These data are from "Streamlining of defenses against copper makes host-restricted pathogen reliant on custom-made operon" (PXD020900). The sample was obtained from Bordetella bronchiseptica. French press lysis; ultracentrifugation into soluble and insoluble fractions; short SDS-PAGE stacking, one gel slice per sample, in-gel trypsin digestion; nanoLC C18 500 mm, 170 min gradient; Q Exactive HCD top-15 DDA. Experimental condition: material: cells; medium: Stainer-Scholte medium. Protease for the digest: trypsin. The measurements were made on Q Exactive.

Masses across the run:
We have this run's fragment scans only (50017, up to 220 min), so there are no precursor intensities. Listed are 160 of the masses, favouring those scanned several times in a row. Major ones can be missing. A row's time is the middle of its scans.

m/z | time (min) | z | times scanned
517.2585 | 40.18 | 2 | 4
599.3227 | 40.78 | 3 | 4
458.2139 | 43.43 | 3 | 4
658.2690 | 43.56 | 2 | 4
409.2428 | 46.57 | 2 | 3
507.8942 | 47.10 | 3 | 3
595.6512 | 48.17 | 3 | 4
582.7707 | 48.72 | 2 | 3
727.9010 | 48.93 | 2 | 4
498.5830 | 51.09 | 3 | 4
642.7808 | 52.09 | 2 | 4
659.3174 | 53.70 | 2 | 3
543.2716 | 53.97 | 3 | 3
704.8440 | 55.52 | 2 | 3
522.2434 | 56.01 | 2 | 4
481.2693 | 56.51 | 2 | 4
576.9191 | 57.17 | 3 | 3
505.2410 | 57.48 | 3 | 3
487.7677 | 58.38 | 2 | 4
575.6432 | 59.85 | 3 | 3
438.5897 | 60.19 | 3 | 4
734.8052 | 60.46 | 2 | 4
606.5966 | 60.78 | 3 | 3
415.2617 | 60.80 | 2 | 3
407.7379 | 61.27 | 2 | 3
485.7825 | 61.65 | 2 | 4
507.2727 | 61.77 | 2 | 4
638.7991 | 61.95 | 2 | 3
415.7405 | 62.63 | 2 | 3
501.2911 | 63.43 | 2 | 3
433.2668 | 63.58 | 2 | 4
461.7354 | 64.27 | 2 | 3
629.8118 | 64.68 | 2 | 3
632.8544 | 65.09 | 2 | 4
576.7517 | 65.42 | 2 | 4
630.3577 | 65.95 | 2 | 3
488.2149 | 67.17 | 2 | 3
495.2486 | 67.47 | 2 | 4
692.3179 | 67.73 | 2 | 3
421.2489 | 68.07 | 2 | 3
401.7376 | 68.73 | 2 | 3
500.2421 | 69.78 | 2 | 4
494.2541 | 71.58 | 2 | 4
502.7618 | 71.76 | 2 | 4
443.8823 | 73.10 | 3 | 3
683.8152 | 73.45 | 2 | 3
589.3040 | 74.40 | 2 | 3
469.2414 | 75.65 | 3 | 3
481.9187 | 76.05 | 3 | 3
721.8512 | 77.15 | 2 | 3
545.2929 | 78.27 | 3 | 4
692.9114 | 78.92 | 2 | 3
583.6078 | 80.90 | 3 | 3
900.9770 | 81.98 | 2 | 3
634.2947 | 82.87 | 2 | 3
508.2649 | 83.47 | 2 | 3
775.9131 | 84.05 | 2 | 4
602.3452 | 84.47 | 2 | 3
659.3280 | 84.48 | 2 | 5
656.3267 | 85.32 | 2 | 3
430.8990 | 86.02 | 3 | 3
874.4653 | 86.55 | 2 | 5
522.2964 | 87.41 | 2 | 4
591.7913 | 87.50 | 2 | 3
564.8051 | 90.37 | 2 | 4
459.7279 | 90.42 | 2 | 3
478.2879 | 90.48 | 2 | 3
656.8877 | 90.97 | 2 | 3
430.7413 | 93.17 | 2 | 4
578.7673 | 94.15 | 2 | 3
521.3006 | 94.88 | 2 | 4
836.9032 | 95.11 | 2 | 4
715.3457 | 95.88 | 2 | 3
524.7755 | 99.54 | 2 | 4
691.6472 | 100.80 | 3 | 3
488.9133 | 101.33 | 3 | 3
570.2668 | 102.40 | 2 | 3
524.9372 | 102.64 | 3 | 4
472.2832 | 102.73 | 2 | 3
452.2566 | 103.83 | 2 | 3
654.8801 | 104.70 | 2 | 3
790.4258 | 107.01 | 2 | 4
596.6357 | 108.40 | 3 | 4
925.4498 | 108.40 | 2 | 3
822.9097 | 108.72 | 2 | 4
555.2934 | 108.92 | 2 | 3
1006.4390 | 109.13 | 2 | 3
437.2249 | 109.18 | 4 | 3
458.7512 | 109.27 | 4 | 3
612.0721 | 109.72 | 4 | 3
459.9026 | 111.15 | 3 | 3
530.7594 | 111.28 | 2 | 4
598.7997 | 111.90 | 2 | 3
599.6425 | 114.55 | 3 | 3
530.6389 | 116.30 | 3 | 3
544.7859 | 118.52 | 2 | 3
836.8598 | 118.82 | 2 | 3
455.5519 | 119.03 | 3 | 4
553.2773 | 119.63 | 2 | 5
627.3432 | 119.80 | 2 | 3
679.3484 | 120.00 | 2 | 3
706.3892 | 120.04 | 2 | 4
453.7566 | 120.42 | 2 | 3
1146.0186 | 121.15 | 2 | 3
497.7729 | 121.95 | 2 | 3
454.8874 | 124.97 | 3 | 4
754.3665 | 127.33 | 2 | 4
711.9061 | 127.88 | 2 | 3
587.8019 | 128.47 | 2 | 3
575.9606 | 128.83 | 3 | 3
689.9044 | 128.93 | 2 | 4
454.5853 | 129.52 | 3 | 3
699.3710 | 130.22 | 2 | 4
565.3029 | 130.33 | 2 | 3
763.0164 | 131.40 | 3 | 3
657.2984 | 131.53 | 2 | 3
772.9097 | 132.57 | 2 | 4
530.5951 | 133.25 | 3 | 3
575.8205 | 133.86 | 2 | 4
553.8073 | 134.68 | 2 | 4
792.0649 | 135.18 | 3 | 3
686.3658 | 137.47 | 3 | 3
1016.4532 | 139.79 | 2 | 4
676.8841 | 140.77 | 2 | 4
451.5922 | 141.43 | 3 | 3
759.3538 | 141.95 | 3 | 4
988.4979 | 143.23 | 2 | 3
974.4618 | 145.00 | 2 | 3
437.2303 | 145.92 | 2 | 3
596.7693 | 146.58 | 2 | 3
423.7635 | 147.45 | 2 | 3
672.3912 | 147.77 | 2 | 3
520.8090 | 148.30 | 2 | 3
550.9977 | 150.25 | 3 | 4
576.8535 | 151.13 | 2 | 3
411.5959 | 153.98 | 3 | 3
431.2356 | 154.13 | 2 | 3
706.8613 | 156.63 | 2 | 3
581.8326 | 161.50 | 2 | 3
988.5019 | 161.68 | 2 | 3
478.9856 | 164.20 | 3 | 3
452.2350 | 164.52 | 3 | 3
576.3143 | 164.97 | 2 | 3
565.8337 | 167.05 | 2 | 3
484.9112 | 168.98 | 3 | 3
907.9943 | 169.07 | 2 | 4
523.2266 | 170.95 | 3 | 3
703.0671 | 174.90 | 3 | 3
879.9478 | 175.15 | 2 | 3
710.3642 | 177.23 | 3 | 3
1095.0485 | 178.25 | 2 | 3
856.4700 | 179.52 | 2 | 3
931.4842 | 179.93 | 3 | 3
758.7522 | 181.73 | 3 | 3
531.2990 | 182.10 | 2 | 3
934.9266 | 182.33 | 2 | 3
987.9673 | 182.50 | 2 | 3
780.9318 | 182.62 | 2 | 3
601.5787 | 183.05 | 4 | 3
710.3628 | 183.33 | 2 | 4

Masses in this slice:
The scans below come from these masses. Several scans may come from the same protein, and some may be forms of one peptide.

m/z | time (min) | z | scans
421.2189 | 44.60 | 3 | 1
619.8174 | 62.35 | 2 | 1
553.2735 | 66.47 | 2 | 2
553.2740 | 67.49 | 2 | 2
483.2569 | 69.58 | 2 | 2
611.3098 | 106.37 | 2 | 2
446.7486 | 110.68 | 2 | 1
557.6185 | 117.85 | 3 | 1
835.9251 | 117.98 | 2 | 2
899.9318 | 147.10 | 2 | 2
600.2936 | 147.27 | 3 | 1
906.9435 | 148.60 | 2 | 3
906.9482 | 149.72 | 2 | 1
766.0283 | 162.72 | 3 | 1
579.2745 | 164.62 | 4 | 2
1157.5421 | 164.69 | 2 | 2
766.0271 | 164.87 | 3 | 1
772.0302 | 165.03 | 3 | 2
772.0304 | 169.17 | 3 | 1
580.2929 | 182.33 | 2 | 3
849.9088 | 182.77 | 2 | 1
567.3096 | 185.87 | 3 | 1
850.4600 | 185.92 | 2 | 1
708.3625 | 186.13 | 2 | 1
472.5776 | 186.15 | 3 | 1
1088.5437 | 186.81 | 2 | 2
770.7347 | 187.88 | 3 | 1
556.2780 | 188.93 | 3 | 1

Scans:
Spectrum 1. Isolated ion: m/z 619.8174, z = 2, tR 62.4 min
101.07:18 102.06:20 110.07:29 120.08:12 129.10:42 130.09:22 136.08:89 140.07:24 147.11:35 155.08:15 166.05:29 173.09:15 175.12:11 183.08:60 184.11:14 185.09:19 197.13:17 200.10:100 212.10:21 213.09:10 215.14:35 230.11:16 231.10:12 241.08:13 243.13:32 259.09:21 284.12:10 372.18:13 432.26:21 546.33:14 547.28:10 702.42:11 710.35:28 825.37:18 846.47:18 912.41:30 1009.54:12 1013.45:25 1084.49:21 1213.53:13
Assigned peaks:
147.11 y1 +K
546.33 y5
702.42 y7 +GV
846.47 y9 +GS
1009.54 y10 +Y
230.11 b2 +QT
129.10 y1-H2O
130.09 y1-NH3
547.28 y11-NH3++
212.10 b2-H2O
213.09 b2-NH3
101.07 a1
136.08 Y immonium
Likeliest peptide: QTYGSGVATQVK
Confidence: probable, 90%
Next best: none
Source protein: Leucine-specific-binding protein LivK (L490_2724, A0ABR4RJF3)

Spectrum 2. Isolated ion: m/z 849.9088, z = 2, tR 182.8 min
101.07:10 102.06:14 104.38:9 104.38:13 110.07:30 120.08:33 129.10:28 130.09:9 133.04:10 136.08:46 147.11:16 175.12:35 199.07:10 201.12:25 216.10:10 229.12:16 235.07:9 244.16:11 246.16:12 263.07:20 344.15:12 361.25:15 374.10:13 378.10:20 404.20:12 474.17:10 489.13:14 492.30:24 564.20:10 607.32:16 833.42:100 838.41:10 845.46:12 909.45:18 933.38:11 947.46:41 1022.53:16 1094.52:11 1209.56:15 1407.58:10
Assigned peaks:
147.11 y1 +K
361.25 y3 +TL
838.41 y7
909.45 y8 +A
1022.53 y9 +L
564.20 b5
129.10 y1-H2O
130.09 y1-NH3
102.06 E immonium
Likeliest peptide: ASM(ox)EELLASM(ox)GWTLK
Confidence: favoured, 75%
Next best: ASM(ox)EELLSSMGWTLK (outside chance, 15%)
More than one sequence is compatible with the scan.
Source protein: Cell surface protein (BB3224, A0A0H3LX87), if the peptide is right
Looks chimeric with: VEDM(ox)DFNPEDFVAR, 2+, precursor 850.37. Ions: y1 175.12, b2 229.12, y2 246.16, b3 344.15, y5 607.32, y7 833.42, y8 947.46, y9 1094.52, y10 1209.56

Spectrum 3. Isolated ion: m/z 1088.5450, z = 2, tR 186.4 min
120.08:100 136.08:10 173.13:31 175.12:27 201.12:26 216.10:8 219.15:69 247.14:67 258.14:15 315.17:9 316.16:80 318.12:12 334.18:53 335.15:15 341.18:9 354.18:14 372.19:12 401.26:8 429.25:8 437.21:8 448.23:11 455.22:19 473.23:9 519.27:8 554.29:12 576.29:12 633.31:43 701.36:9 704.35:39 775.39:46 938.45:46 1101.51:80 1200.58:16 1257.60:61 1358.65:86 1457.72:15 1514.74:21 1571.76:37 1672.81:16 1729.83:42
Assigned peaks:
175.12 y1 +R
335.15 y2 +C(cam)
448.23 y3 +I
519.27 y4 +A
576.29 y5 +G
633.31 y6 +G
704.35 y7 +A
775.39 y8 +A
938.45 y9 +Y
1101.51 y10 +Y
1200.58 y11 +V
1257.60 y12 +G
1358.65 y13 +T
1457.72 y14 +V
1514.74 y15 +G
1571.76 y16 +G
1672.81 y17 +T
1729.83 y18 +G
247.14 b2 +FV
334.18 b3 +S
318.12 y2-NH3
316.16 b3-H2O
429.25 b4-H2O
701.36 b8-H2O
219.15 a2
173.13 internal-SI-CO
201.12 internal-SI
216.10 internal-GTG
258.14 internal-SIG
315.17 internal-TGGV
120.08 F immonium
136.08 Y immonium
Likeliest peptide: FVSIGTGGVTGVYYAAGGAIC(cam)R
Confidence: secure, 99%
Next best: none
Source protein: Cell surface protein (BB3224, A0A0H3LX87)

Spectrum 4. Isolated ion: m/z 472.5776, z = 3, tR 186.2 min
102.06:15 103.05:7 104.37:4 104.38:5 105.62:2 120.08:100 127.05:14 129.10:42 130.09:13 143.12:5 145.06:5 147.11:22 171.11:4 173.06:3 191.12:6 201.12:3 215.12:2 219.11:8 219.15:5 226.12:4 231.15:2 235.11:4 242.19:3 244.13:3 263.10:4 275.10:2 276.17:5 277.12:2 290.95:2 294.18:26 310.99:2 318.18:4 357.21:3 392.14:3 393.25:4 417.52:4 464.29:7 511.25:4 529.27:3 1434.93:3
Assigned peaks:
147.11 y1 +K
294.18 y2 +F
393.25 y3 +V
464.29 y4 +A
173.06 b2 +GD
529.27 b5 +LKD
129.10 y1-H2O
130.09 y1-NH3
276.17 y2-H2O
511.25 b5-H2O
145.06 a2
143.12 internal-AV-CO
171.11 internal-AV
191.12 internal-FA-CO
219.11 internal-FA
235.11 internal-DF-CO
242.19 internal-LK
244.13 internal-KD
263.10 internal-DF
277.12 internal-FE
318.18 internal-FAV
392.14 internal-DFE
102.06 E immonium
120.08 F immonium
Likeliest peptide: GDLKDFEFAVFK
Confidence: secure, 99%
Next best: none
Source protein: Leucine-specific-binding protein LivK (L490_2724, A0ABR4RJF3)

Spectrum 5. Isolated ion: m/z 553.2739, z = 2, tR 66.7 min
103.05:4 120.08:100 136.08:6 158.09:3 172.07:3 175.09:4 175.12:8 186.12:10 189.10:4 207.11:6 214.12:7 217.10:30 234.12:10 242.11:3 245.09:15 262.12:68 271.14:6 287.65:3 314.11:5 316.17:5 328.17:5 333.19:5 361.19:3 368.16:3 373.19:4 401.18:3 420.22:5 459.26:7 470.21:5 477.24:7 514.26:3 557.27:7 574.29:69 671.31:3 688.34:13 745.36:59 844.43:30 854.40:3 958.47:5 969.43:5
Assigned peaks:
175.12 y1 +R
333.19 y3 +GT
420.22 y4 +S
477.24 y5 +G
574.29 y6 +P
287.65 y6++
688.34 y7 +N
745.36 y8 +G
373.19 y8++
844.43 y9 +V
958.47 y10 +N
262.12 b2 +FN
361.19 b3 +V
158.09 y1-NH3
316.17 y3-NH3
557.27 y6-NH3
671.31 y7-NH3
245.09 b2-NH3
401.18 b4-NH3
234.12 a2
186.12 internal-NV-CO
214.12 internal-NV
242.11 internal-PGS
271.14 internal-NVG
120.08 F immonium
Likeliest peptide: FNVGNPGSGTR
Confidence: secure, 99%
Next best: none
Source protein: Cell surface protein (BB3224, A0A0H3LX87)

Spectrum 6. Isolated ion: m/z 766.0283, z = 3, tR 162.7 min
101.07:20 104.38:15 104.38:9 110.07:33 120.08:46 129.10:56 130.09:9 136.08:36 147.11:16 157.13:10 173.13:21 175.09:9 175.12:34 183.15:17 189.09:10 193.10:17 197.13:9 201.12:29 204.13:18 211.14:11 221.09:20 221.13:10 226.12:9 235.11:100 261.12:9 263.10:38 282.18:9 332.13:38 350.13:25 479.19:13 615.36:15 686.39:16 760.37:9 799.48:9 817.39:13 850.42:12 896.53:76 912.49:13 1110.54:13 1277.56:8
Assigned peaks:
147.11 y1 +K
204.13 y2 +G
479.19 y4 +C(cam)D
760.37 y7 +PAL
817.39 y8 +G
1277.56 y12
263.10 b2 +DF
350.13 b3 +S
129.10 y1-H2O
130.09 y1-NH3
332.13 b3-H2O
235.11 a2
173.13 internal-SL-CO
201.12 internal-SL
226.12 internal-GPA
282.18 internal-PAL
110.07 H immonium
120.08 F immonium
Likeliest peptide: DFSLASELRPD(-h2o)EHGPALC(cam)DGK
Confidence: outside chance, 30%
Next best: DFSLASELRPDE(-h2o)HGPALC(cam)DGK (outside chance, 5%)
Positional isomers that this scan does not fully resolve.
Source protein: Cell surface protein (BB3224, A0A0H3LX87), if the peptide is right

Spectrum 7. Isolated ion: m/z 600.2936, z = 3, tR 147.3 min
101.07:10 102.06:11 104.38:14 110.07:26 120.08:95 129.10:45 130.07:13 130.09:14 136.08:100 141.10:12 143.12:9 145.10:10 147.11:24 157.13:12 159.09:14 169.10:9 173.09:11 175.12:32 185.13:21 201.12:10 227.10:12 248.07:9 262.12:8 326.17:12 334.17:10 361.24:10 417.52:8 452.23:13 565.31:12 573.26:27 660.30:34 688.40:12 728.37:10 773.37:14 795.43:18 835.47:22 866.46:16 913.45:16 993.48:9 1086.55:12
Assigned peaks:
147.11 y1 +K
361.24 y3 +TI
688.40 y6 +NVN
835.47 y7 +F
248.07 b2 +C(cam)S
129.10 y1-H2O
130.09 y1-NH3
334.17 internal-SVF
102.06 E immonium
120.08 F immonium
Likeliest peptide: C(cam)SVESTGGSVFNVNTIK
Confidence: probable, 90%
Next best: none
Source protein: Cell surface protein (BB3224, A0A0H3LX87)

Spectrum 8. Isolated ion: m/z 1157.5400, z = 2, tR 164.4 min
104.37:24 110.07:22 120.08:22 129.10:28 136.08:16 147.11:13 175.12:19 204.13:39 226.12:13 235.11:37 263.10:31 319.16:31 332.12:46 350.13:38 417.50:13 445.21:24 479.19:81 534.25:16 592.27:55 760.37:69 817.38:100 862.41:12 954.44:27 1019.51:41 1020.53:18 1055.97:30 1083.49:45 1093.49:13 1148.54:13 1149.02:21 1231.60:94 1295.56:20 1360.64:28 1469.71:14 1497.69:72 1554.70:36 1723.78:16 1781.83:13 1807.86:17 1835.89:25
Assigned peaks:
147.11 y1 +K
204.13 y2 +G
319.16 y3 +D
479.19 y4 +C(cam)
592.27 y5 +L
760.37 y7 +PA
817.38 y8 +G
954.44 y9 +H
1083.49 y10 +E
1295.56 y12 +PD
263.10 b2 +DF
350.13 b3 +S
534.25 b5 +LA
1019.51 b9
1231.60 b11 +PD
1360.64 b12 +E
1497.69 b13 +H
1554.70 b14 +G
1835.89 b17 +PAL
1055.97 b19++ +C(cam)D
129.10 y1-H2O
332.12 b3-H2O
445.21 b4-H2O
235.11 a2
1469.71 a13
1148.54 precursor-H2O++
1149.02 precursor-NH3++
226.12 internal-GPA
110.07 H immonium
120.08 F immonium
Likeliest peptide: DFSLASELRPDEHGPALC(cam)DGK
Confidence: secure, 99%
Next best: none
Source protein: Cell surface protein (BB3224, A0A0H3LX87)

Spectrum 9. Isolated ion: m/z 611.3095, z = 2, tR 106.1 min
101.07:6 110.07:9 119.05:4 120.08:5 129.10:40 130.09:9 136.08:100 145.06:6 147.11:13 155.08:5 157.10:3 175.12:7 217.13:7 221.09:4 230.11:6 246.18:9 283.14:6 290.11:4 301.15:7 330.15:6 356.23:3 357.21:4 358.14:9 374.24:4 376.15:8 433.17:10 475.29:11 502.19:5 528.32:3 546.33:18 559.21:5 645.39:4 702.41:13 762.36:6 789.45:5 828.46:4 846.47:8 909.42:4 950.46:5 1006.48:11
Against scan 1, this peptide measures about 17.02 Da lighter. Shared peaks include scan 1's y1, y5, y7 and y9.
Assigned peaks:
147.11 y1 +K
246.18 y2 +V
374.24 y3 +Q
475.29 y4 +T
546.33 y5 +A
645.39 y6 +V
702.41 y7 +G
789.45 y8 +S
846.47 y9 +G
376.15 b3 +(pyro)-QTY
433.17 b4 +G
129.10 y1-H2O
130.09 y1-NH3
356.23 y3-H2O
357.21 y3-NH3
528.32 y5-H2O
828.46 y9-H2O
358.14 b3-H2O
502.19 b5-H2O
559.21 b6-H2O
145.06 internal-GS
157.10 internal-GV
221.09 internal-YG
230.11 internal-TQ
283.14 internal-ATQ-H2O
301.15 internal-ATQ
101.07 Q immonium
136.08 Y immonium
Likeliest peptide: (pyro)-QTYGSGVATQVK
Confidence: secure, 99%
Next best: none
Source protein: Leucine-specific-binding protein LivK (L490_2724, A0ABR4RJF3)

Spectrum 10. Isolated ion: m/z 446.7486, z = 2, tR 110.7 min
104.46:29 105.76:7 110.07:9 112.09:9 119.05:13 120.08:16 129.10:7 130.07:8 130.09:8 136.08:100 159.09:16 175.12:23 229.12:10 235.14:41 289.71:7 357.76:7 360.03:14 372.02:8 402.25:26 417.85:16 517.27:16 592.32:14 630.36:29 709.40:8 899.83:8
Assigned peaks:
175.12 y1 +R
402.25 y3 +LN
517.27 y4 +D
630.36 y5 +I
235.14 a2
229.12 internal-ID
112.09 R-NH3 immonium
136.08 Y immonium
Likeliest peptide: YVIDLNR
Confidence: probable, 85%
Next best: none
Source protein: N-formylglutamate deformylase (hutG_3, A0ABR4RAN2)

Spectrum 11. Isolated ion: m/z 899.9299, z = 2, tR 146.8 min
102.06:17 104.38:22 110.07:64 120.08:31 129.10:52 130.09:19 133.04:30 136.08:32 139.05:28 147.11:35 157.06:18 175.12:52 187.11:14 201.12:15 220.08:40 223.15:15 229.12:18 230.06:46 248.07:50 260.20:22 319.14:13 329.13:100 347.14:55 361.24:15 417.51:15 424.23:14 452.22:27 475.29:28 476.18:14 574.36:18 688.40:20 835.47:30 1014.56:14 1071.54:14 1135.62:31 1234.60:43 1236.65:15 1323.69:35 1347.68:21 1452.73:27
The same neutral mass as scan 7, at another charge and at about the same time. Recurring here: that scan's b2, y1, y3, y6 and y7.
Assigned peaks:
147.11 y1 +K
260.20 y2 +I
361.24 y3 +T
475.29 y4 +N
574.36 y5 +V
688.40 y6 +N
835.47 y7 +F
1135.62 y11
1236.65 y12 +T
1323.69 y13 +S
1452.73 y14 +E
248.07 b2 +C(cam)S
347.14 b3 +V
476.18 b4 +E
129.10 y1-H2O
130.09 y1-NH3
230.06 b2-H2O
329.13 b3-H2O
133.04 a1
220.08 a2
319.14 a3
187.11 internal-SV
201.12 internal-VE-CO
229.12 internal-VE
102.06 E immonium
120.08 F immonium
Likeliest peptide: C(cam)SVESTGGSVFNVNTIK
Confidence: probable, 90%
Next best: none
Source protein: Cell surface protein (BB3224, A0A0H3LX87)

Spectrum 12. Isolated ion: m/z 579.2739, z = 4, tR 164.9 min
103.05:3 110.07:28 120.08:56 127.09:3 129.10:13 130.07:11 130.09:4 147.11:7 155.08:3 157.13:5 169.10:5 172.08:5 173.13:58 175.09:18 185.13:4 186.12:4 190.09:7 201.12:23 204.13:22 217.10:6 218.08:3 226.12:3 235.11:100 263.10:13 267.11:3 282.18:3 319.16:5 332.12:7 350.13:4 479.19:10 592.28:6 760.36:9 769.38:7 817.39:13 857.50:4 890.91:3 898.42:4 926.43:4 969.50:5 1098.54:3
Same neutral mass as scan 8, at another charge and at about the same time. Recurring here: that scan's b3, y1, y2, y3, y4, y5, y7 and y8.
Assigned peaks:
147.11 y1 +K
204.13 y2 +G
319.16 y3 +D
479.19 y4 +C(cam)
592.28 y5 +L
760.36 y7 +PA
817.39 y8 +G
890.91 y16++
926.43 y17++ +A
263.10 b2 +DF
350.13 b3 +S
129.10 y1-H2O
130.09 y1-NH3
186.12 y2-H2O
332.12 b3-H2O
235.11 a2
127.09 internal-GP-CO
155.08 internal-GP
157.13 internal-LA-CO
169.10 internal-PA
173.13 internal-SL-CO
185.13 internal-LA
201.12 internal-SL
226.12 internal-GPA
267.11 internal-EH
282.18 internal-PAL
110.07 H immonium
120.08 F immonium
Likeliest peptide: DFSLASELRPDEHGPALC(cam)DGK
Confidence: secure, 99%
Next best: none
Source protein: Cell surface protein (BB3224, A0A0H3LX87)

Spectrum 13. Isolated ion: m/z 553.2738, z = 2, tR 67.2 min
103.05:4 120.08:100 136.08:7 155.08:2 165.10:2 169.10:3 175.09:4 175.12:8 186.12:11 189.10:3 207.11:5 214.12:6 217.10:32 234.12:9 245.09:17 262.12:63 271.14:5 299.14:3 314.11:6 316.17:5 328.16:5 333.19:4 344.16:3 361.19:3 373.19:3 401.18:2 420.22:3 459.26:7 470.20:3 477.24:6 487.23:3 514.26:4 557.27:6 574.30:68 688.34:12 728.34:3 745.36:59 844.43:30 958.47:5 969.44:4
The same precursor as scan 5. Shared peaks include that scan's y4, y5, y6, y7, y8, y8++, y9 and y10.
Assigned peaks:
175.12 y1 +R
333.19 y3 +GT
420.22 y4 +S
477.24 y5 +G
574.30 y6 +P
688.34 y7 +N
745.36 y8 +G
373.19 y8++
844.43 y9 +V
958.47 y10 +N
262.12 b2 +FN
361.19 b3 +V
316.17 y3-NH3
557.27 y6-NH3
245.09 b2-NH3
344.16 b3-NH3
401.18 b4-NH3
234.12 a2
155.08 internal-PG
186.12 internal-NV-CO
214.12 internal-NV
271.14 internal-NVG
299.14 internal-PGSG
120.08 F immonium
Likeliest peptide: FNVGNPGSGTR
Confidence: secure, 99%
Next best: none
Source protein: Cell surface protein (BB3224, A0A0H3LX87)

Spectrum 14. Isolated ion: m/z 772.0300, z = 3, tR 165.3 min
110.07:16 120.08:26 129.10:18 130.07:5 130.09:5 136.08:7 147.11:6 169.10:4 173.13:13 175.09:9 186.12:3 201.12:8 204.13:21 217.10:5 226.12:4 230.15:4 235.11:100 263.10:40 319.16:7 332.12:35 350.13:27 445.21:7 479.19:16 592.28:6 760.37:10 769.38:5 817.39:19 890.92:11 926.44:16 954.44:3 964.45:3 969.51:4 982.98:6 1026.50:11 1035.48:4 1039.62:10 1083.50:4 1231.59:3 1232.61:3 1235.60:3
Same neutral mass as scan 12, in a different charge state and at about the same time. The peaks in common include that scan's y2, y3, y4, y5, y7, y8, y16++ and y17++.
Assigned peaks:
147.11 y1 +K
204.13 y2 +G
319.16 y3 +D
479.19 y4 +C(cam)
592.28 y5 +L
760.37 y7 +PA
817.39 y8 +G
954.44 y9 +H
1083.50 y10 +E
890.92 y16++
926.44 y17++ +A
982.98 y18++ +L
1026.50 y19++ +S
263.10 b2 +DF
350.13 b3 +S
1231.59 b11
129.10 y1-H2O
130.09 y1-NH3
186.12 y2-H2O
332.12 b3-H2O
445.21 b4-H2O
235.11 a2
169.10 internal-PA
173.13 internal-SL-CO
201.12 internal-SL
226.12 internal-GPA
110.07 H immonium
120.08 F immonium
Likeliest peptide: DFSLASELRPDEHGPALC(cam)DGK
Confidence: secure, 99%
Next best: none
Source protein: Cell surface protein (BB3224, A0A0H3LX87)

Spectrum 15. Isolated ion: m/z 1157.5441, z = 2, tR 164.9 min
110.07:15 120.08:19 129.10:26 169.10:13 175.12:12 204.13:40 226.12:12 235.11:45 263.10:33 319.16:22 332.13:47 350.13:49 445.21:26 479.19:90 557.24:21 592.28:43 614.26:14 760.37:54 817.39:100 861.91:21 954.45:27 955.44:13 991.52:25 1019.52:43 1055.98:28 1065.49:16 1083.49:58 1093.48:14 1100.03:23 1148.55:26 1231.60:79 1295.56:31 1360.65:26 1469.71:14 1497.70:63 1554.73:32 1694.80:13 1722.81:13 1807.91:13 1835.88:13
The same neutral mass as scan 14, in a different charge state and at about the same time. Recurring here: scan 14's y2, y3, y4, y5, y7, y8, y9 and y10.
Assigned peaks:
204.13 y2 +GK
319.16 y3 +D
479.19 y4 +C(cam)
592.28 y5 +L
760.37 y7 +PA
817.39 y8 +G
954.45 y9 +H
1083.49 y10 +E
1295.56 y12 +PD
1100.03 y20++
263.10 b2 +DF
350.13 b3 +S
1019.52 b9
1231.60 b11 +PD
1360.65 b12 +E
1497.70 b13 +H
1554.73 b14 +G
1722.81 b16 +PA
861.91 b16++
1835.88 b17 +L
1055.98 b19++ +C(cam)D
129.10 y1-H2O
1065.49 y10-H2O
332.13 b3-H2O
445.21 b4-H2O
235.11 a2
991.52 a9
1469.71 a13
1807.91 a17
1148.55 precursor-H2O++
169.10 internal-PA
226.12 internal-GPA
557.24 internal-PALC(cam)D
614.26 internal-PALC(cam)DG
110.07 H immonium
120.08 F immonium
Likeliest peptide: DFSLASELRPDEHGPALC(cam)DGK
Confidence: secure, 99%
Next best: none
Source protein: Cell surface protein (BB3224, A0A0H3LX87)

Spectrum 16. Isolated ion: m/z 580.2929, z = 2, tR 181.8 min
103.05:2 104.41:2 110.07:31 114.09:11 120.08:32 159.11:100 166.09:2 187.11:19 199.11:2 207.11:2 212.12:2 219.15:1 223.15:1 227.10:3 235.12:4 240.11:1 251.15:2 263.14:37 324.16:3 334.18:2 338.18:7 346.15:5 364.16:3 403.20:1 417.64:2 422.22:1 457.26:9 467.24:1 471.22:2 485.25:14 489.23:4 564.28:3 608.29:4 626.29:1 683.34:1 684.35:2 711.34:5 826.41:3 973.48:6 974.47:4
Assigned peaks:
166.09 y1 +F
263.14 y2 +P
489.23 y4 +PE
626.29 y5 +H
826.41 y7 +SI
973.48 y8 +F
187.11 b2 +SV
334.18 b3 +F
471.22 y4-H2O
608.29 y5-H2O
403.20 b4-H2O
159.11 a2
199.11 internal-PE-CO
223.15 internal-IH-CO
227.10 internal-PE
235.12 internal-HP
251.15 internal-IH
324.16 internal-PEP
338.18 internal-SIH
346.15 internal-HPE-H2O
364.16 internal-HPE
485.25 internal-FSIH
110.07 H immonium
120.08 F immonium
Likeliest peptide: SVFSIHPEPF
Confidence: secure, 99%
Next best: none
Source protein: Cell surface protein (BB3224, A0A0H3LX87)

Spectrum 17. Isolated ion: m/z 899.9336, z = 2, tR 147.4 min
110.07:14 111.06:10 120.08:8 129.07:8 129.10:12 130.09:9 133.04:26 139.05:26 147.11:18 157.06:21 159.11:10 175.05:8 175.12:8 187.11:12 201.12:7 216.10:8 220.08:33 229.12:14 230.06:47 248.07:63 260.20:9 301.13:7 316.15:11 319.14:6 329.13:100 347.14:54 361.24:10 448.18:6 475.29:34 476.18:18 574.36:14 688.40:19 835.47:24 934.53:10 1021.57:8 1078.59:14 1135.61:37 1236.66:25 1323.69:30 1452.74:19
Same neutral mass as scan 7, at another charge and at about the same time. Shared peaks include scan 7's b2, y1, y3, y6 and y7.
Assigned peaks:
147.11 y1 +K
260.20 y2 +I
361.24 y3 +T
475.29 y4 +N
574.36 y5 +V
688.40 y6 +N
835.47 y7 +F
934.53 y8 +V
1021.57 y9 +S
1078.59 y10 +G
1135.61 y11 +G
1236.66 y12 +T
1323.69 y13 +S
1452.74 y14 +E
248.07 b2 +C(cam)S
347.14 b3 +V
476.18 b4 +E
129.10 y1-H2O
130.09 y1-NH3
230.06 b2-H2O
329.13 b3-H2O
133.04 a1
220.08 a2
319.14 a3
448.18 a4
159.11 internal-SV-CO
187.11 internal-SV
201.12 internal-VE-CO
216.10 internal-NT
229.12 internal-VE
316.15 internal-SVE
120.08 F immonium
Likeliest peptide: C(cam)SVESTGGSVFNVNTIK
Confidence: secure, 99%
Next best: none
Source protein: Cell surface protein (BB3224, A0A0H3LX87)

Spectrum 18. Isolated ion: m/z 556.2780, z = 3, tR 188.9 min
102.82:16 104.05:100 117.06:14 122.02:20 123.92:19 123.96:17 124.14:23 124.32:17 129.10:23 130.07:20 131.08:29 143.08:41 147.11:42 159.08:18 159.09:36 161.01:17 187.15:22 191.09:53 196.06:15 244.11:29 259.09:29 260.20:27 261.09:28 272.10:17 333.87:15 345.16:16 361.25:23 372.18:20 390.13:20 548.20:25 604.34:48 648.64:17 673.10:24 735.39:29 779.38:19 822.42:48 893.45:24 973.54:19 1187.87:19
Assigned peaks:
147.11 y1 +K
260.20 y2 +L
361.25 y3 +T
604.34 y5 +GW
735.39 y6 +M
822.42 y7 +S
893.45 y8 +A
159.08 b2 +AS
548.20 b5 +MEE
129.10 y1-H2O
272.10 b3-H2O
131.08 a2
244.11 internal-GW
259.09 internal-EE
261.09 internal-ME
345.16 internal-GWT
390.13 internal-MEE
104.05 M immonium
159.09 W immonium
Likeliest peptide: ASMEELLASMGWTLK
Confidence: secure, 99%
Next best: none
Source protein: Cell surface protein (BB3224, A0A0H3LX87)

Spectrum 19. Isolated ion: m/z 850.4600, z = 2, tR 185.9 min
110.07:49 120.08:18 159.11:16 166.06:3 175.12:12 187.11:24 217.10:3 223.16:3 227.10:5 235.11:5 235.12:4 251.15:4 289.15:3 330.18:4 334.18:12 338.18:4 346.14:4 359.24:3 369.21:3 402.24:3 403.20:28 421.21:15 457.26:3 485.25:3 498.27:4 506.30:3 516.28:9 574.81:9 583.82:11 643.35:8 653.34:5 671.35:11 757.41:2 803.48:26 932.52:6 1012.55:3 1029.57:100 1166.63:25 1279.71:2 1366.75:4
Relative to scan 16, this peptide measures about 540.33 Da heavier. Shared peaks include scan 16's b2 and b3. Shifted by that mass: scan 16's y2 to 803.48 (y7 here), y4 to 1029.57 (y9 here), y5 to 1166.63 (y10 here), y7 to 1366.75 (y12 here).
Assigned peaks:
175.12 y1 +R
359.24 y3 +LA
803.48 y7
402.24 y7++
932.52 y8 +E
1029.57 y9 +P
1166.63 y10 +H
583.82 y10++
1279.71 y11 +I
1366.75 y12 +S
757.41 y13++ +F
187.11 b2 +SV
334.18 b3 +F
421.21 b4 +S
671.35 b6 +IH
1012.55 y9-NH3
574.81 y10-H2O++
403.20 b4-H2O
516.28 b5-H2O
653.34 b6-H2O
159.11 a2
643.35 a6
217.10 internal-FS-H2O
223.16 internal-IH-CO
227.10 internal-PE
235.11 internal-FS
235.12 internal-HP
251.15 internal-IH
338.18 internal-SIH
485.25 internal-FSIH
110.07 H immonium
120.08 F immonium
Likeliest peptide: SVFSIHPEPFTVLAR
Confidence: secure, 99%
Next best: none
Source protein: Cell surface protein (BB3224, A0A0H3LX87)

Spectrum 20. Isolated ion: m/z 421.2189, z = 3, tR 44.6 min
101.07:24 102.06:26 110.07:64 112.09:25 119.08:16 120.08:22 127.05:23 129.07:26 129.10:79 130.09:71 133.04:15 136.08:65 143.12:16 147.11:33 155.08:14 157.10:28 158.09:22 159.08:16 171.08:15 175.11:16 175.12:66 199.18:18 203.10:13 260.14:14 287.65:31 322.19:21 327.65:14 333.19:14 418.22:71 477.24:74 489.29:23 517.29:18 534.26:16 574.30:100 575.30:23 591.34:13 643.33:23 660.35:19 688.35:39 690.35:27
Relative to scan 5, the neutral mass is about 156.10 Da heavier. Shared peaks include that scan's y1, y3, y5 and y6++. Moved by the same mass: that scan's b2 to 418.22 (b3 here), b3 to 517.29 (b4 here).
Assigned peaks:
175.12 y1 +R
333.19 y3 +GT
477.24 y5 +GS
287.65 y6++ +P
418.22 b3 +RFN
517.29 b4 +V
688.35 b6 +GN
158.09 y1-NH3
489.29 a4
660.35 a6
112.09 R-NH3 immonium
120.08 F immonium
Likeliest peptide: RFNVGNPGSGTR
Confidence: secure, 99%
Next best: none
Source protein: Cell surface protein (BB3224, A0A0H3LX87)

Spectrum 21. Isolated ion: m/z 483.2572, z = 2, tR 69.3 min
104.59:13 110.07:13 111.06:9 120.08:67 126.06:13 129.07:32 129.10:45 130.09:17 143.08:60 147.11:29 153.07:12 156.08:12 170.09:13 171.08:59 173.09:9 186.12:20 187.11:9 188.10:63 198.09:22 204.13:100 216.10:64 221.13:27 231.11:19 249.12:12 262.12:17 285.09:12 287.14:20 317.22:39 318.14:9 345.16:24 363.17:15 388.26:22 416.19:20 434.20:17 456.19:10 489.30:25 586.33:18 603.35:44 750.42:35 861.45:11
Assigned peaks:
147.11 y1 +K
204.13 y2 +G
317.22 y3 +I
388.26 y4 +A
489.30 y5 +T
603.35 y6 +N
750.42 y7 +F
216.10 b2 +NT
363.17 b3 +F
129.10 y1-H2O
130.09 y1-NH3
186.12 y2-H2O
187.11 y2-NH3
586.33 y6-NH3
198.09 b2-H2O
345.16 b3-H2O
188.10 a2
173.09 internal-TA
221.13 internal-TF-CO
231.11 internal-TF-H2O
249.12 internal-TF
262.12 internal-FN
287.14 internal-NTA
434.20 internal-FNTA
120.08 F immonium
Likeliest peptide: NTFNTAIGK
Confidence: secure, 99%
Next best: none
Source protein: Leucine-specific-binding protein LivK (L490_2724, A0ABR4RJF3)

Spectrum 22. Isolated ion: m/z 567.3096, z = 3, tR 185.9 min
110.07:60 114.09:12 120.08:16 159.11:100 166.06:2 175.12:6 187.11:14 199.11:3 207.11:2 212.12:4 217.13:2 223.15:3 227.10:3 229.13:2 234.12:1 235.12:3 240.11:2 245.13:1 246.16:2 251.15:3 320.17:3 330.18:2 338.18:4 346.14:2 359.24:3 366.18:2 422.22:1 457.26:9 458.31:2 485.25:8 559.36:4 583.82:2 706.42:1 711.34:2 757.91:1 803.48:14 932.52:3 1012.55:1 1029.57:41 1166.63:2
Same neutral mass as scan 19, at another charge and at about the same time. Shared peaks include scan 19's b2, y1, y3, y7, y8, y9, y10 and y10++.
Assigned peaks:
175.12 y1 +R
246.16 y2 +A
359.24 y3 +L
458.31 y4 +V
559.36 y5 +T
706.42 y6 +F
803.48 y7 +P
932.52 y8 +E
1029.57 y9 +P
1166.63 y10 +H
583.82 y10++
187.11 b2 +SV
229.13 y2-NH3
1012.55 y9-NH3
159.11 a2
199.11 internal-PE-CO
217.13 internal-PF-CO
223.15 internal-IH-CO
227.10 internal-PE
235.12 internal-HP
245.13 internal-PF
251.15 internal-IH
320.17 internal-SIH-H2O
338.18 internal-SIH
485.25 internal-FSIH
110.07 H immonium
120.08 F immonium
Likeliest peptide: SVFSIHPEPFTVLAR
Confidence: secure, 99%
Next best: none
Source protein: Cell surface protein (BB3224, A0A0H3LX87)

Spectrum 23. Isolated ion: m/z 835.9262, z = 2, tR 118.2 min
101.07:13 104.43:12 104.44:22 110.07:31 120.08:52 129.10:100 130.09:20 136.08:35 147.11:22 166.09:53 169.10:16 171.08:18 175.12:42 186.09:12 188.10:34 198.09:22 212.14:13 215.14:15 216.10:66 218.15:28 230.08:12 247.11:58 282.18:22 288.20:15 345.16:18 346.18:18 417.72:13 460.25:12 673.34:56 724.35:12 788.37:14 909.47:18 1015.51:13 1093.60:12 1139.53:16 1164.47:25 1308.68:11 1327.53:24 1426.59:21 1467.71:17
Compared with scan 21, this peptide measures about 705.34 Da heavier. Shared peaks include scan 21's b2 and y1. Shifted by that mass: scan 21's y2 to 909.47 (y8 here), y4 to 1093.60 (y10 here), y6 to 1308.68 (y12 here).
Assigned peaks:
147.11 y1 +K
218.15 y2 +A
724.35 y6
909.47 y8 +GK
1093.60 y10 +AI
1308.68 y12 +NT
216.10 b2 +NT
129.10 y1-H2O
130.09 y1-NH3
417.72 y7-H2O++
198.09 b2-H2O
345.16 b3-H2O
188.10 a2
120.08 F immonium
136.08 Y immonium
Likeliest peptide: NTFNTAIGKVEYDAK
Confidence: secure, 99%
Next best: none
Source protein: Leucine-specific-binding protein LivK (L490_2724, A0ABR4RJF3)
Looks chimeric with: VM(ox)VYC(cam)TDDPIQC(cam)R, 2+, precursor 836.86. Ions: y1 175.12, b2 247.11, b3 346.18, y5 673.34, y6 788.37, y9 1164.47, y10 1327.53

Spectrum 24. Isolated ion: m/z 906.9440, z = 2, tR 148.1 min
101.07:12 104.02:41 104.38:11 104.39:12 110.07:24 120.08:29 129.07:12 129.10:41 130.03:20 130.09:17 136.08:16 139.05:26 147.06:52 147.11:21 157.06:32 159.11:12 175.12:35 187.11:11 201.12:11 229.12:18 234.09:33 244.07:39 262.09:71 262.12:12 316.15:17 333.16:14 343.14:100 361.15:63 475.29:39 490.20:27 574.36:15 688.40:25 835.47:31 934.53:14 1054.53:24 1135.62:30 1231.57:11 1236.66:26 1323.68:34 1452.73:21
Against scan 7, this peptide measures about 14.01 Da heavier. Shared peaks include that scan's y1, y6 and y7. Moved by the same mass: scan 7's b2 to 262.09.
Assigned peaks:
147.11 y1 +K
475.29 y4 +NTI
574.36 y5 +V
688.40 y6 +N
835.47 y7 +F
934.53 y8 +V
1135.62 y11 +GGS
1236.66 y12 +T
1323.68 y13 +S
1452.73 y14 +E
262.09 b2 +C(pam)S
361.15 b3 +V
490.20 b4 +E
129.10 y1-H2O
130.09 y1-NH3
244.07 b2-H2O
343.14 b3-H2O
147.06 a1
234.09 a2
333.16 a3
159.11 internal-SV-CO
187.11 internal-SV
201.12 internal-VE-CO
229.12 internal-VE
262.12 internal-FN
316.15 internal-SVE
120.08 F immonium
Likeliest peptide: C(pam)SVESTGGSVFNVNTIK
Confidence: favoured, 75%
Next best: none
Source protein: Cell surface protein (BB3224, A0A0H3LX87), if the peptide is right

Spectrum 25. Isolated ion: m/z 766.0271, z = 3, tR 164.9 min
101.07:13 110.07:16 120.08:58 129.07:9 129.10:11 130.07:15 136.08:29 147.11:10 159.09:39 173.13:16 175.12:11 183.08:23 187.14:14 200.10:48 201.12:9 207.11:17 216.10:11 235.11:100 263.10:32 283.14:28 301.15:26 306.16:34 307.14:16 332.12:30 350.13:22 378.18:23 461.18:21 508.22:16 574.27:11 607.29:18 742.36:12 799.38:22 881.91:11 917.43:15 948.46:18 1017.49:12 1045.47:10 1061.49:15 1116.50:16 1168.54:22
Relative to scan 8, this peptide measures about 18.01 Da lighter. The peaks in common include that scan's b2, b3 and y1. Moved by the same mass: scan 8's y3 to 301.15, y4 to 461.18, y5 to 574.27, y7 to 742.36, y8 to 799.38.
Assigned peaks:
147.11 y1 +K
301.15 y3 +D(-h2o)G
461.18 y4 +C(cam)
574.27 y5 +L
742.36 y7 +PA
799.38 y8 +G
881.91 y16++
917.43 y17++ +A
1017.49 y19++ +SL
263.10 b2 +DF
350.13 b3 +S
129.10 y1-H2O
283.14 y3-H2O
332.12 b3-H2O
235.11 a2
173.13 internal-SL-CO
201.12 internal-SL
110.07 H immonium
120.08 F immonium
Likeliest peptide: DFSLASELRPDEHGPALC(cam)D(-h2o)GK
Confidence: probable, 90%
Next best: none
Source protein: Cell surface protein (BB3224, A0A0H3LX87)

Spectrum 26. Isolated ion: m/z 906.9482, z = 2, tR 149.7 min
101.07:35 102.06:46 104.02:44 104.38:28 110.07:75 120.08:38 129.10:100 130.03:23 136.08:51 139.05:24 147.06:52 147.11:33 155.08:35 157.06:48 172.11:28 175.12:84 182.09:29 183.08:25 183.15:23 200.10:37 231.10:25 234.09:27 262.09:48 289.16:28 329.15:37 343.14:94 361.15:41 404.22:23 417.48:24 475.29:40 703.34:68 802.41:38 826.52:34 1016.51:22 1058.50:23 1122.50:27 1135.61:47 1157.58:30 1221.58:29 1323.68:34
Assigned peaks:
147.11 y1 +K
475.29 y4 +NTI
1135.61 y11
1323.68 y13 +ST
262.09 b2 +C(pam)S
361.15 b3 +V
129.10 y1-H2O
343.14 b3-H2O
147.06 a1
234.09 a2
102.06 E immonium
120.08 F immonium
Likeliest peptide: C(pam)SVESTGGSVFNVNTIK
Confidence: uncertain, 40%
Next best: none
Source protein: Cell surface protein (BB3224, A0A0H3LX87), if the peptide is right

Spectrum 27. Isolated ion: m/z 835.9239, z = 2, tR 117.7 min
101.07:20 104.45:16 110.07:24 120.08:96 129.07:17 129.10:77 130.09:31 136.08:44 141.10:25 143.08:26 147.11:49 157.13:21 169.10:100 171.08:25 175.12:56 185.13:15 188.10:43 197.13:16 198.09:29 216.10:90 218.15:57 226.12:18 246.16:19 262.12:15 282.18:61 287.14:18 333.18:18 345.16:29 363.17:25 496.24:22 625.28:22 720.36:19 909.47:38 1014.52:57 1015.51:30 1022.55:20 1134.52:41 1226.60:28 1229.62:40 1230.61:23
Same precursor as scan 23. Recurring here: that scan's b2, y1, y2 and y8.
Assigned peaks:
147.11 y1 +K
218.15 y2 +A
333.18 y3 +D
496.24 y4 +Y
625.28 y5 +E
909.47 y8 +GKV
1022.55 y9 +I
216.10 b2 +NT
363.17 b3 +F
129.10 y1-H2O
130.09 y1-NH3
198.09 b2-H2O
345.16 b3-H2O
188.10 a2
157.13 internal-AI-CO
185.13 internal-AI
262.12 internal-FN
287.14 internal-NTA
120.08 F immonium
136.08 Y immonium
Likeliest peptide: NTFNTAIGKVEYDAK
Confidence: secure, 99%
Next best: none
Source protein: Leucine-specific-binding protein LivK (L490_2724, A0ABR4RJF3)

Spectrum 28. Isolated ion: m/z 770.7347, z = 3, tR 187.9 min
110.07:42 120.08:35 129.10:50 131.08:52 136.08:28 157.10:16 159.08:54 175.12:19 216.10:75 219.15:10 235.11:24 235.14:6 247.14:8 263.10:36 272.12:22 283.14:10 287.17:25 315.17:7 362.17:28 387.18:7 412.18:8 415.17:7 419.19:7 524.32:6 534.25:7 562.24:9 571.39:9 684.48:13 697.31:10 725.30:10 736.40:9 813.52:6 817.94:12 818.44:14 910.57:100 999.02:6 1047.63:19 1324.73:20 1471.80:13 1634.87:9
Assigned peaks:
175.12 y1 +R
571.39 y5
684.48 y6 +L
813.52 y7 +E
910.57 y8 +P
1047.63 y9 +H
524.32 y9++
1324.73 y12 +GGY
1471.80 y13 +F
736.40 y13++
1634.87 y14 +Y
817.94 y14++
159.08 b2 +SA
216.10 b3 +G
315.17 b4 +V
412.18 b5-H2O
131.08 a2
287.17 a4
129.10 internal-GV-CO
157.10 internal-GV
219.15 internal-FV-CO
235.11 internal-DF-CO
247.14 internal-FV
263.10 internal-DF
272.12 internal-GVD
362.17 internal-VDF
415.17 internal-GGYH
419.19 internal-GVDF
110.07 H immonium
120.08 F immonium
136.08 Y immonium
818.44 y14++ isotope
Likeliest peptide: SAGVDFVYFGGYHPELGLLLR
Confidence: secure, 99%
Next best: none
Source protein: Leucine-specific-binding protein LivK (L490_2724, A0ABR4RJF3)

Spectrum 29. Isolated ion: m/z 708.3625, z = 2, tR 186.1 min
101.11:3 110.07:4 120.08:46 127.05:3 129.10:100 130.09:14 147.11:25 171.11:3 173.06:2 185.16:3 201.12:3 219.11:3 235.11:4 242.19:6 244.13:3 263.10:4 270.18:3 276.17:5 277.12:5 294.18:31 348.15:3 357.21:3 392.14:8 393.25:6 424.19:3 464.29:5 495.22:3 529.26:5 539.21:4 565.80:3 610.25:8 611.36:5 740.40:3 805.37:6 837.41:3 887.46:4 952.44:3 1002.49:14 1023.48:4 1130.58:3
Same neutral mass as scan 4, in a different charge state and at about the same time. The peaks in common include scan 4's b2, b5, y1, y2, y3 and y4.
Assigned peaks:
147.11 y1 +K
294.18 y2 +F
393.25 y3 +V
464.29 y4 +A
611.36 y5 +F
740.40 y6 +E
887.46 y7 +F
1002.49 y8 +D
1130.58 y9 +K
565.80 y9++
173.06 b2 +GD
529.26 b5 +LKD
805.37 b7 +FE
952.44 b8 +F
1023.48 b9 +A
129.10 y1-H2O
130.09 y1-NH3
276.17 y2-H2O
171.11 internal-AV
219.11 internal-FA
235.11 internal-DF-CO
242.19 internal-LK
244.13 internal-KD
263.10 internal-DF
277.12 internal-FE
348.15 internal-EFA
357.21 internal-DLK
392.14 internal-DFE
424.19 internal-FEF
495.22 internal-FEFA
539.21 internal-DFEF
101.11 K immonium
120.08 F immonium
Likeliest peptide: GDLKDFEFAVFK
Confidence: secure, 99%
Next best: none
Source protein: Leucine-specific-binding protein LivK (L490_2724, A0ABR4RJF3)

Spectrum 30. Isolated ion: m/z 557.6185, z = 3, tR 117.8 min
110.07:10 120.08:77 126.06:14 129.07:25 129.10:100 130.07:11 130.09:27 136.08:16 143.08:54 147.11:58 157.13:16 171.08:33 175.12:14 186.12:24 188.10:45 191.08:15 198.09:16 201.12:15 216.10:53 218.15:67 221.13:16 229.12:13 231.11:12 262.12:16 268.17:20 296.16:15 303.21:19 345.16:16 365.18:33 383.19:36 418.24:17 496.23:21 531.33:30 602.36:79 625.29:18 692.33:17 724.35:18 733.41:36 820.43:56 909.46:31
The same neutral mass as scan 27, in a different charge state and at about the same time. The peaks in common include that scan's b2, y1, y2, y5 and y8.
Assigned peaks:
147.11 y1 +K
218.15 y2 +A
625.29 y5 +EYD
724.35 y6 +V
909.46 y8 +GK
216.10 b2 +NT
129.10 y1-H2O
130.09 y1-NH3
201.12 y2-NH3
198.09 b2-H2O
345.16 b3-H2O
188.10 a2
120.08 F immonium
136.08 Y immonium
Likeliest peptide: NTFNTAIGKVEYDAK
Confidence: probable, 90%
Next best: none
Source protein: Leucine-specific-binding protein LivK (L490_2724, A0ABR4RJF3)

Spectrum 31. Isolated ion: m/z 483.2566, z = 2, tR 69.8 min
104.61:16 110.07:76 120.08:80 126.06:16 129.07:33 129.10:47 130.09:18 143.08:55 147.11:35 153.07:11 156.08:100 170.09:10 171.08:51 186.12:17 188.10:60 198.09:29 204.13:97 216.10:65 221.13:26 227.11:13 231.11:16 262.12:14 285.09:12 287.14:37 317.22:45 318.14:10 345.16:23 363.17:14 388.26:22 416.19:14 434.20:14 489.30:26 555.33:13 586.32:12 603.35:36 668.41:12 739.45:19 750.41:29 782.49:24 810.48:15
Same precursor as scan 21. The peaks in common include that scan's b3, y1, y2, y3, y4, y5, y6 and y7.
Assigned peaks:
147.11 y1 +K
204.13 y2 +G
317.22 y3 +I
388.26 y4 +A
489.30 y5 +T
603.35 y6 +N
750.41 y7 +F
216.10 b2 +NT
363.17 b3 +F
129.10 y1-H2O
130.09 y1-NH3
186.12 y2-H2O
586.32 y6-NH3
198.09 b2-H2O
345.16 b3-H2O
188.10 a2
262.12 internal-FN
287.14 internal-NTA
434.20 internal-FNTA
120.08 F immonium
Likeliest peptide: NTFNTAIGK
Confidence: secure, 99%
Next best: none
Source protein: Leucine-specific-binding protein LivK (L490_2724, A0ABR4RJF3)

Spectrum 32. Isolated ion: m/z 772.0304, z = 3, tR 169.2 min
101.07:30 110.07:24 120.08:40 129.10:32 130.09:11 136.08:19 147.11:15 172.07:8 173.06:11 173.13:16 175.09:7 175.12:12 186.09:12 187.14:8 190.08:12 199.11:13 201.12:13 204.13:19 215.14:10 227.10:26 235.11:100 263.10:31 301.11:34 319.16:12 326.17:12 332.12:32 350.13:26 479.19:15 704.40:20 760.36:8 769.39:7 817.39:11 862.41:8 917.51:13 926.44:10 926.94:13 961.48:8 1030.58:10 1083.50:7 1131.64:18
The same precursor as scan 14, but 4 min later. Shared peaks include that scan's b3, y1, y2, y3, y4, y7, y8 and y17++.
Assigned peaks:
147.11 y1 +K
204.13 y2 +G
319.16 y3 +D
479.19 y4 +C(cam)
760.36 y7 +PAL
817.39 y8 +G
926.44 y17++
263.10 b2 +DF
350.13 b3 +S
129.10 y1-H2O
130.09 y1-NH3
332.12 b3-H2O
235.11 a2
173.13 internal-SL-CO
201.12 internal-SL
110.07 H immonium
120.08 F immonium
926.94 y17++ isotope
Likeliest peptide: DFSLASELRPDEHGPALC(cam)DGK
Confidence: secure, 99%
Next best: none
Source protein: Cell surface protein (BB3224, A0A0H3LX87)
Looks chimeric with: DGQITLNVGTLATNK, 2+, precursor 772.92. Ions: b2 173.06, b3 301.11, y7 704.40, y9 917.51, y11 1131.64

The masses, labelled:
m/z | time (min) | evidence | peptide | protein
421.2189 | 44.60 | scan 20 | RFNVGNPGSGTR | Cell surface protein (A0A0H3LX87)
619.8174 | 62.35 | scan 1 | QTYGSGVATQVK | Leucine-specific-binding protein LivK (A0ABR4RJF3)
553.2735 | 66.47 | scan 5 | FNVGNPGSGTR | Cell surface protein (A0A0H3LX87)
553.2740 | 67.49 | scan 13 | FNVGNPGSGTR | Cell surface protein (A0A0H3LX87)
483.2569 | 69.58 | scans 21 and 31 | NTFNTAIGK | Leucine-specific-binding protein LivK (A0ABR4RJF3)
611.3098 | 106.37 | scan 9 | (pyro)-QTYGSGVATQVK | Leucine-specific-binding protein LivK (A0ABR4RJF3)
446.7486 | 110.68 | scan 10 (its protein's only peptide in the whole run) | YVIDLNR | N-formylglutamate deformylase (A0ABR4RAN2) (rests on one peptide)
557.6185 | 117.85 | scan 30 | NTFNTAIGKVEYDAK | Leucine-specific-binding protein LivK (A0ABR4RJF3)
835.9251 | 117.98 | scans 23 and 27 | NTFNTAIGKVEYDAK | Leucine-specific-binding protein LivK (A0ABR4RJF3)
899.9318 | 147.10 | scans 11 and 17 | C(cam)SVESTGGSVFNVNTIK | Cell surface protein (A0A0H3LX87)
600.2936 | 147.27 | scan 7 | C(cam)SVESTGGSVFNVNTIK | Cell surface protein (A0A0H3LX87)
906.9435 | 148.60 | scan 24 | C(pam)SVESTGGSVFNVNTIK (uncertain) | Cell surface protein (A0A0H3LX87), if the peptide is right
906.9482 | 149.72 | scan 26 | C(pam)SVESTGGSVFNVNTIK (only a guess) | Cell surface protein (A0A0H3LX87), if the peptide is right
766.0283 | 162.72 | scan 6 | DFSLASELRPD(-h2o)EHGPALC(cam)DGK (only a guess) | Cell surface protein (A0A0H3LX87), if the peptide is right
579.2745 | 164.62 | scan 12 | DFSLASELRPDEHGPALC(cam)DGK | Cell surface protein (A0A0H3LX87)
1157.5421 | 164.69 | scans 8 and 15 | DFSLASELRPDEHGPALC(cam)DGK | Cell surface protein (A0A0H3LX87)
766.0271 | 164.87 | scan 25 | DFSLASELRPDEHGPALC(cam)D(-h2o)GK | Cell surface protein (A0A0H3LX87)
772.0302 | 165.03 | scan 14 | DFSLASELRPDEHGPALC(cam)DGK | Cell surface protein (A0A0H3LX87)
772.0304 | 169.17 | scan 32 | DFSLASELRPDEHGPALC(cam)DGK | Cell surface protein (A0A0H3LX87)
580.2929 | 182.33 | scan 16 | SVFSIHPEPF | Cell surface protein (A0A0H3LX87)
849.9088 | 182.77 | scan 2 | ASM(ox)EELLASM(ox)GWTLK (uncertain) | Cell surface protein (A0A0H3LX87), if the peptide is right
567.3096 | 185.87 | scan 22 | SVFSIHPEPFTVLAR | Cell surface protein (A0A0H3LX87)
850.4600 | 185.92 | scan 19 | SVFSIHPEPFTVLAR | Cell surface protein (A0A0H3LX87)
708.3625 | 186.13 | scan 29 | GDLKDFEFAVFK | Leucine-specific-binding protein LivK (A0ABR4RJF3)
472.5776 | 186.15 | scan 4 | GDLKDFEFAVFK | Leucine-specific-binding protein LivK (A0ABR4RJF3)
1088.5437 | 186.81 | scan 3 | FVSIGTGGVTGVYYAAGGAIC(cam)R | Cell surface protein (A0A0H3LX87)
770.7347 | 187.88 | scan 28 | SAGVDFVYFGGYHPELGLLLR | Leucine-specific-binding protein LivK (A0ABR4RJF3)
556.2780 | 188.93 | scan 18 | ASMEELLASMGWTLK | Cell surface protein (A0A0H3LX87)

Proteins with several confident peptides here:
- Scans 1, 4, 9, 21, 23, 27, 28, 29, 30 and 31: 5 peptides of Leucine-specific-binding protein LivK (L490_2724, A0ABR4RJF3). These scans cover residues 175-186, 218-238 and 335-361 of its 371 residues.
- Scans 3, 5, 7, 8, 11, 12, 13, 14, 15, 16, 17, 18, 19, 20, 22, 25 and 32: 8 peptides of Cell surface protein (BB3224, A0A0H3LX87). These scans cover residues 40-61, 74-90, 125-139 and 154-201 of its 334 residues. Scans 2, 6, 24 and 26 may belong here too.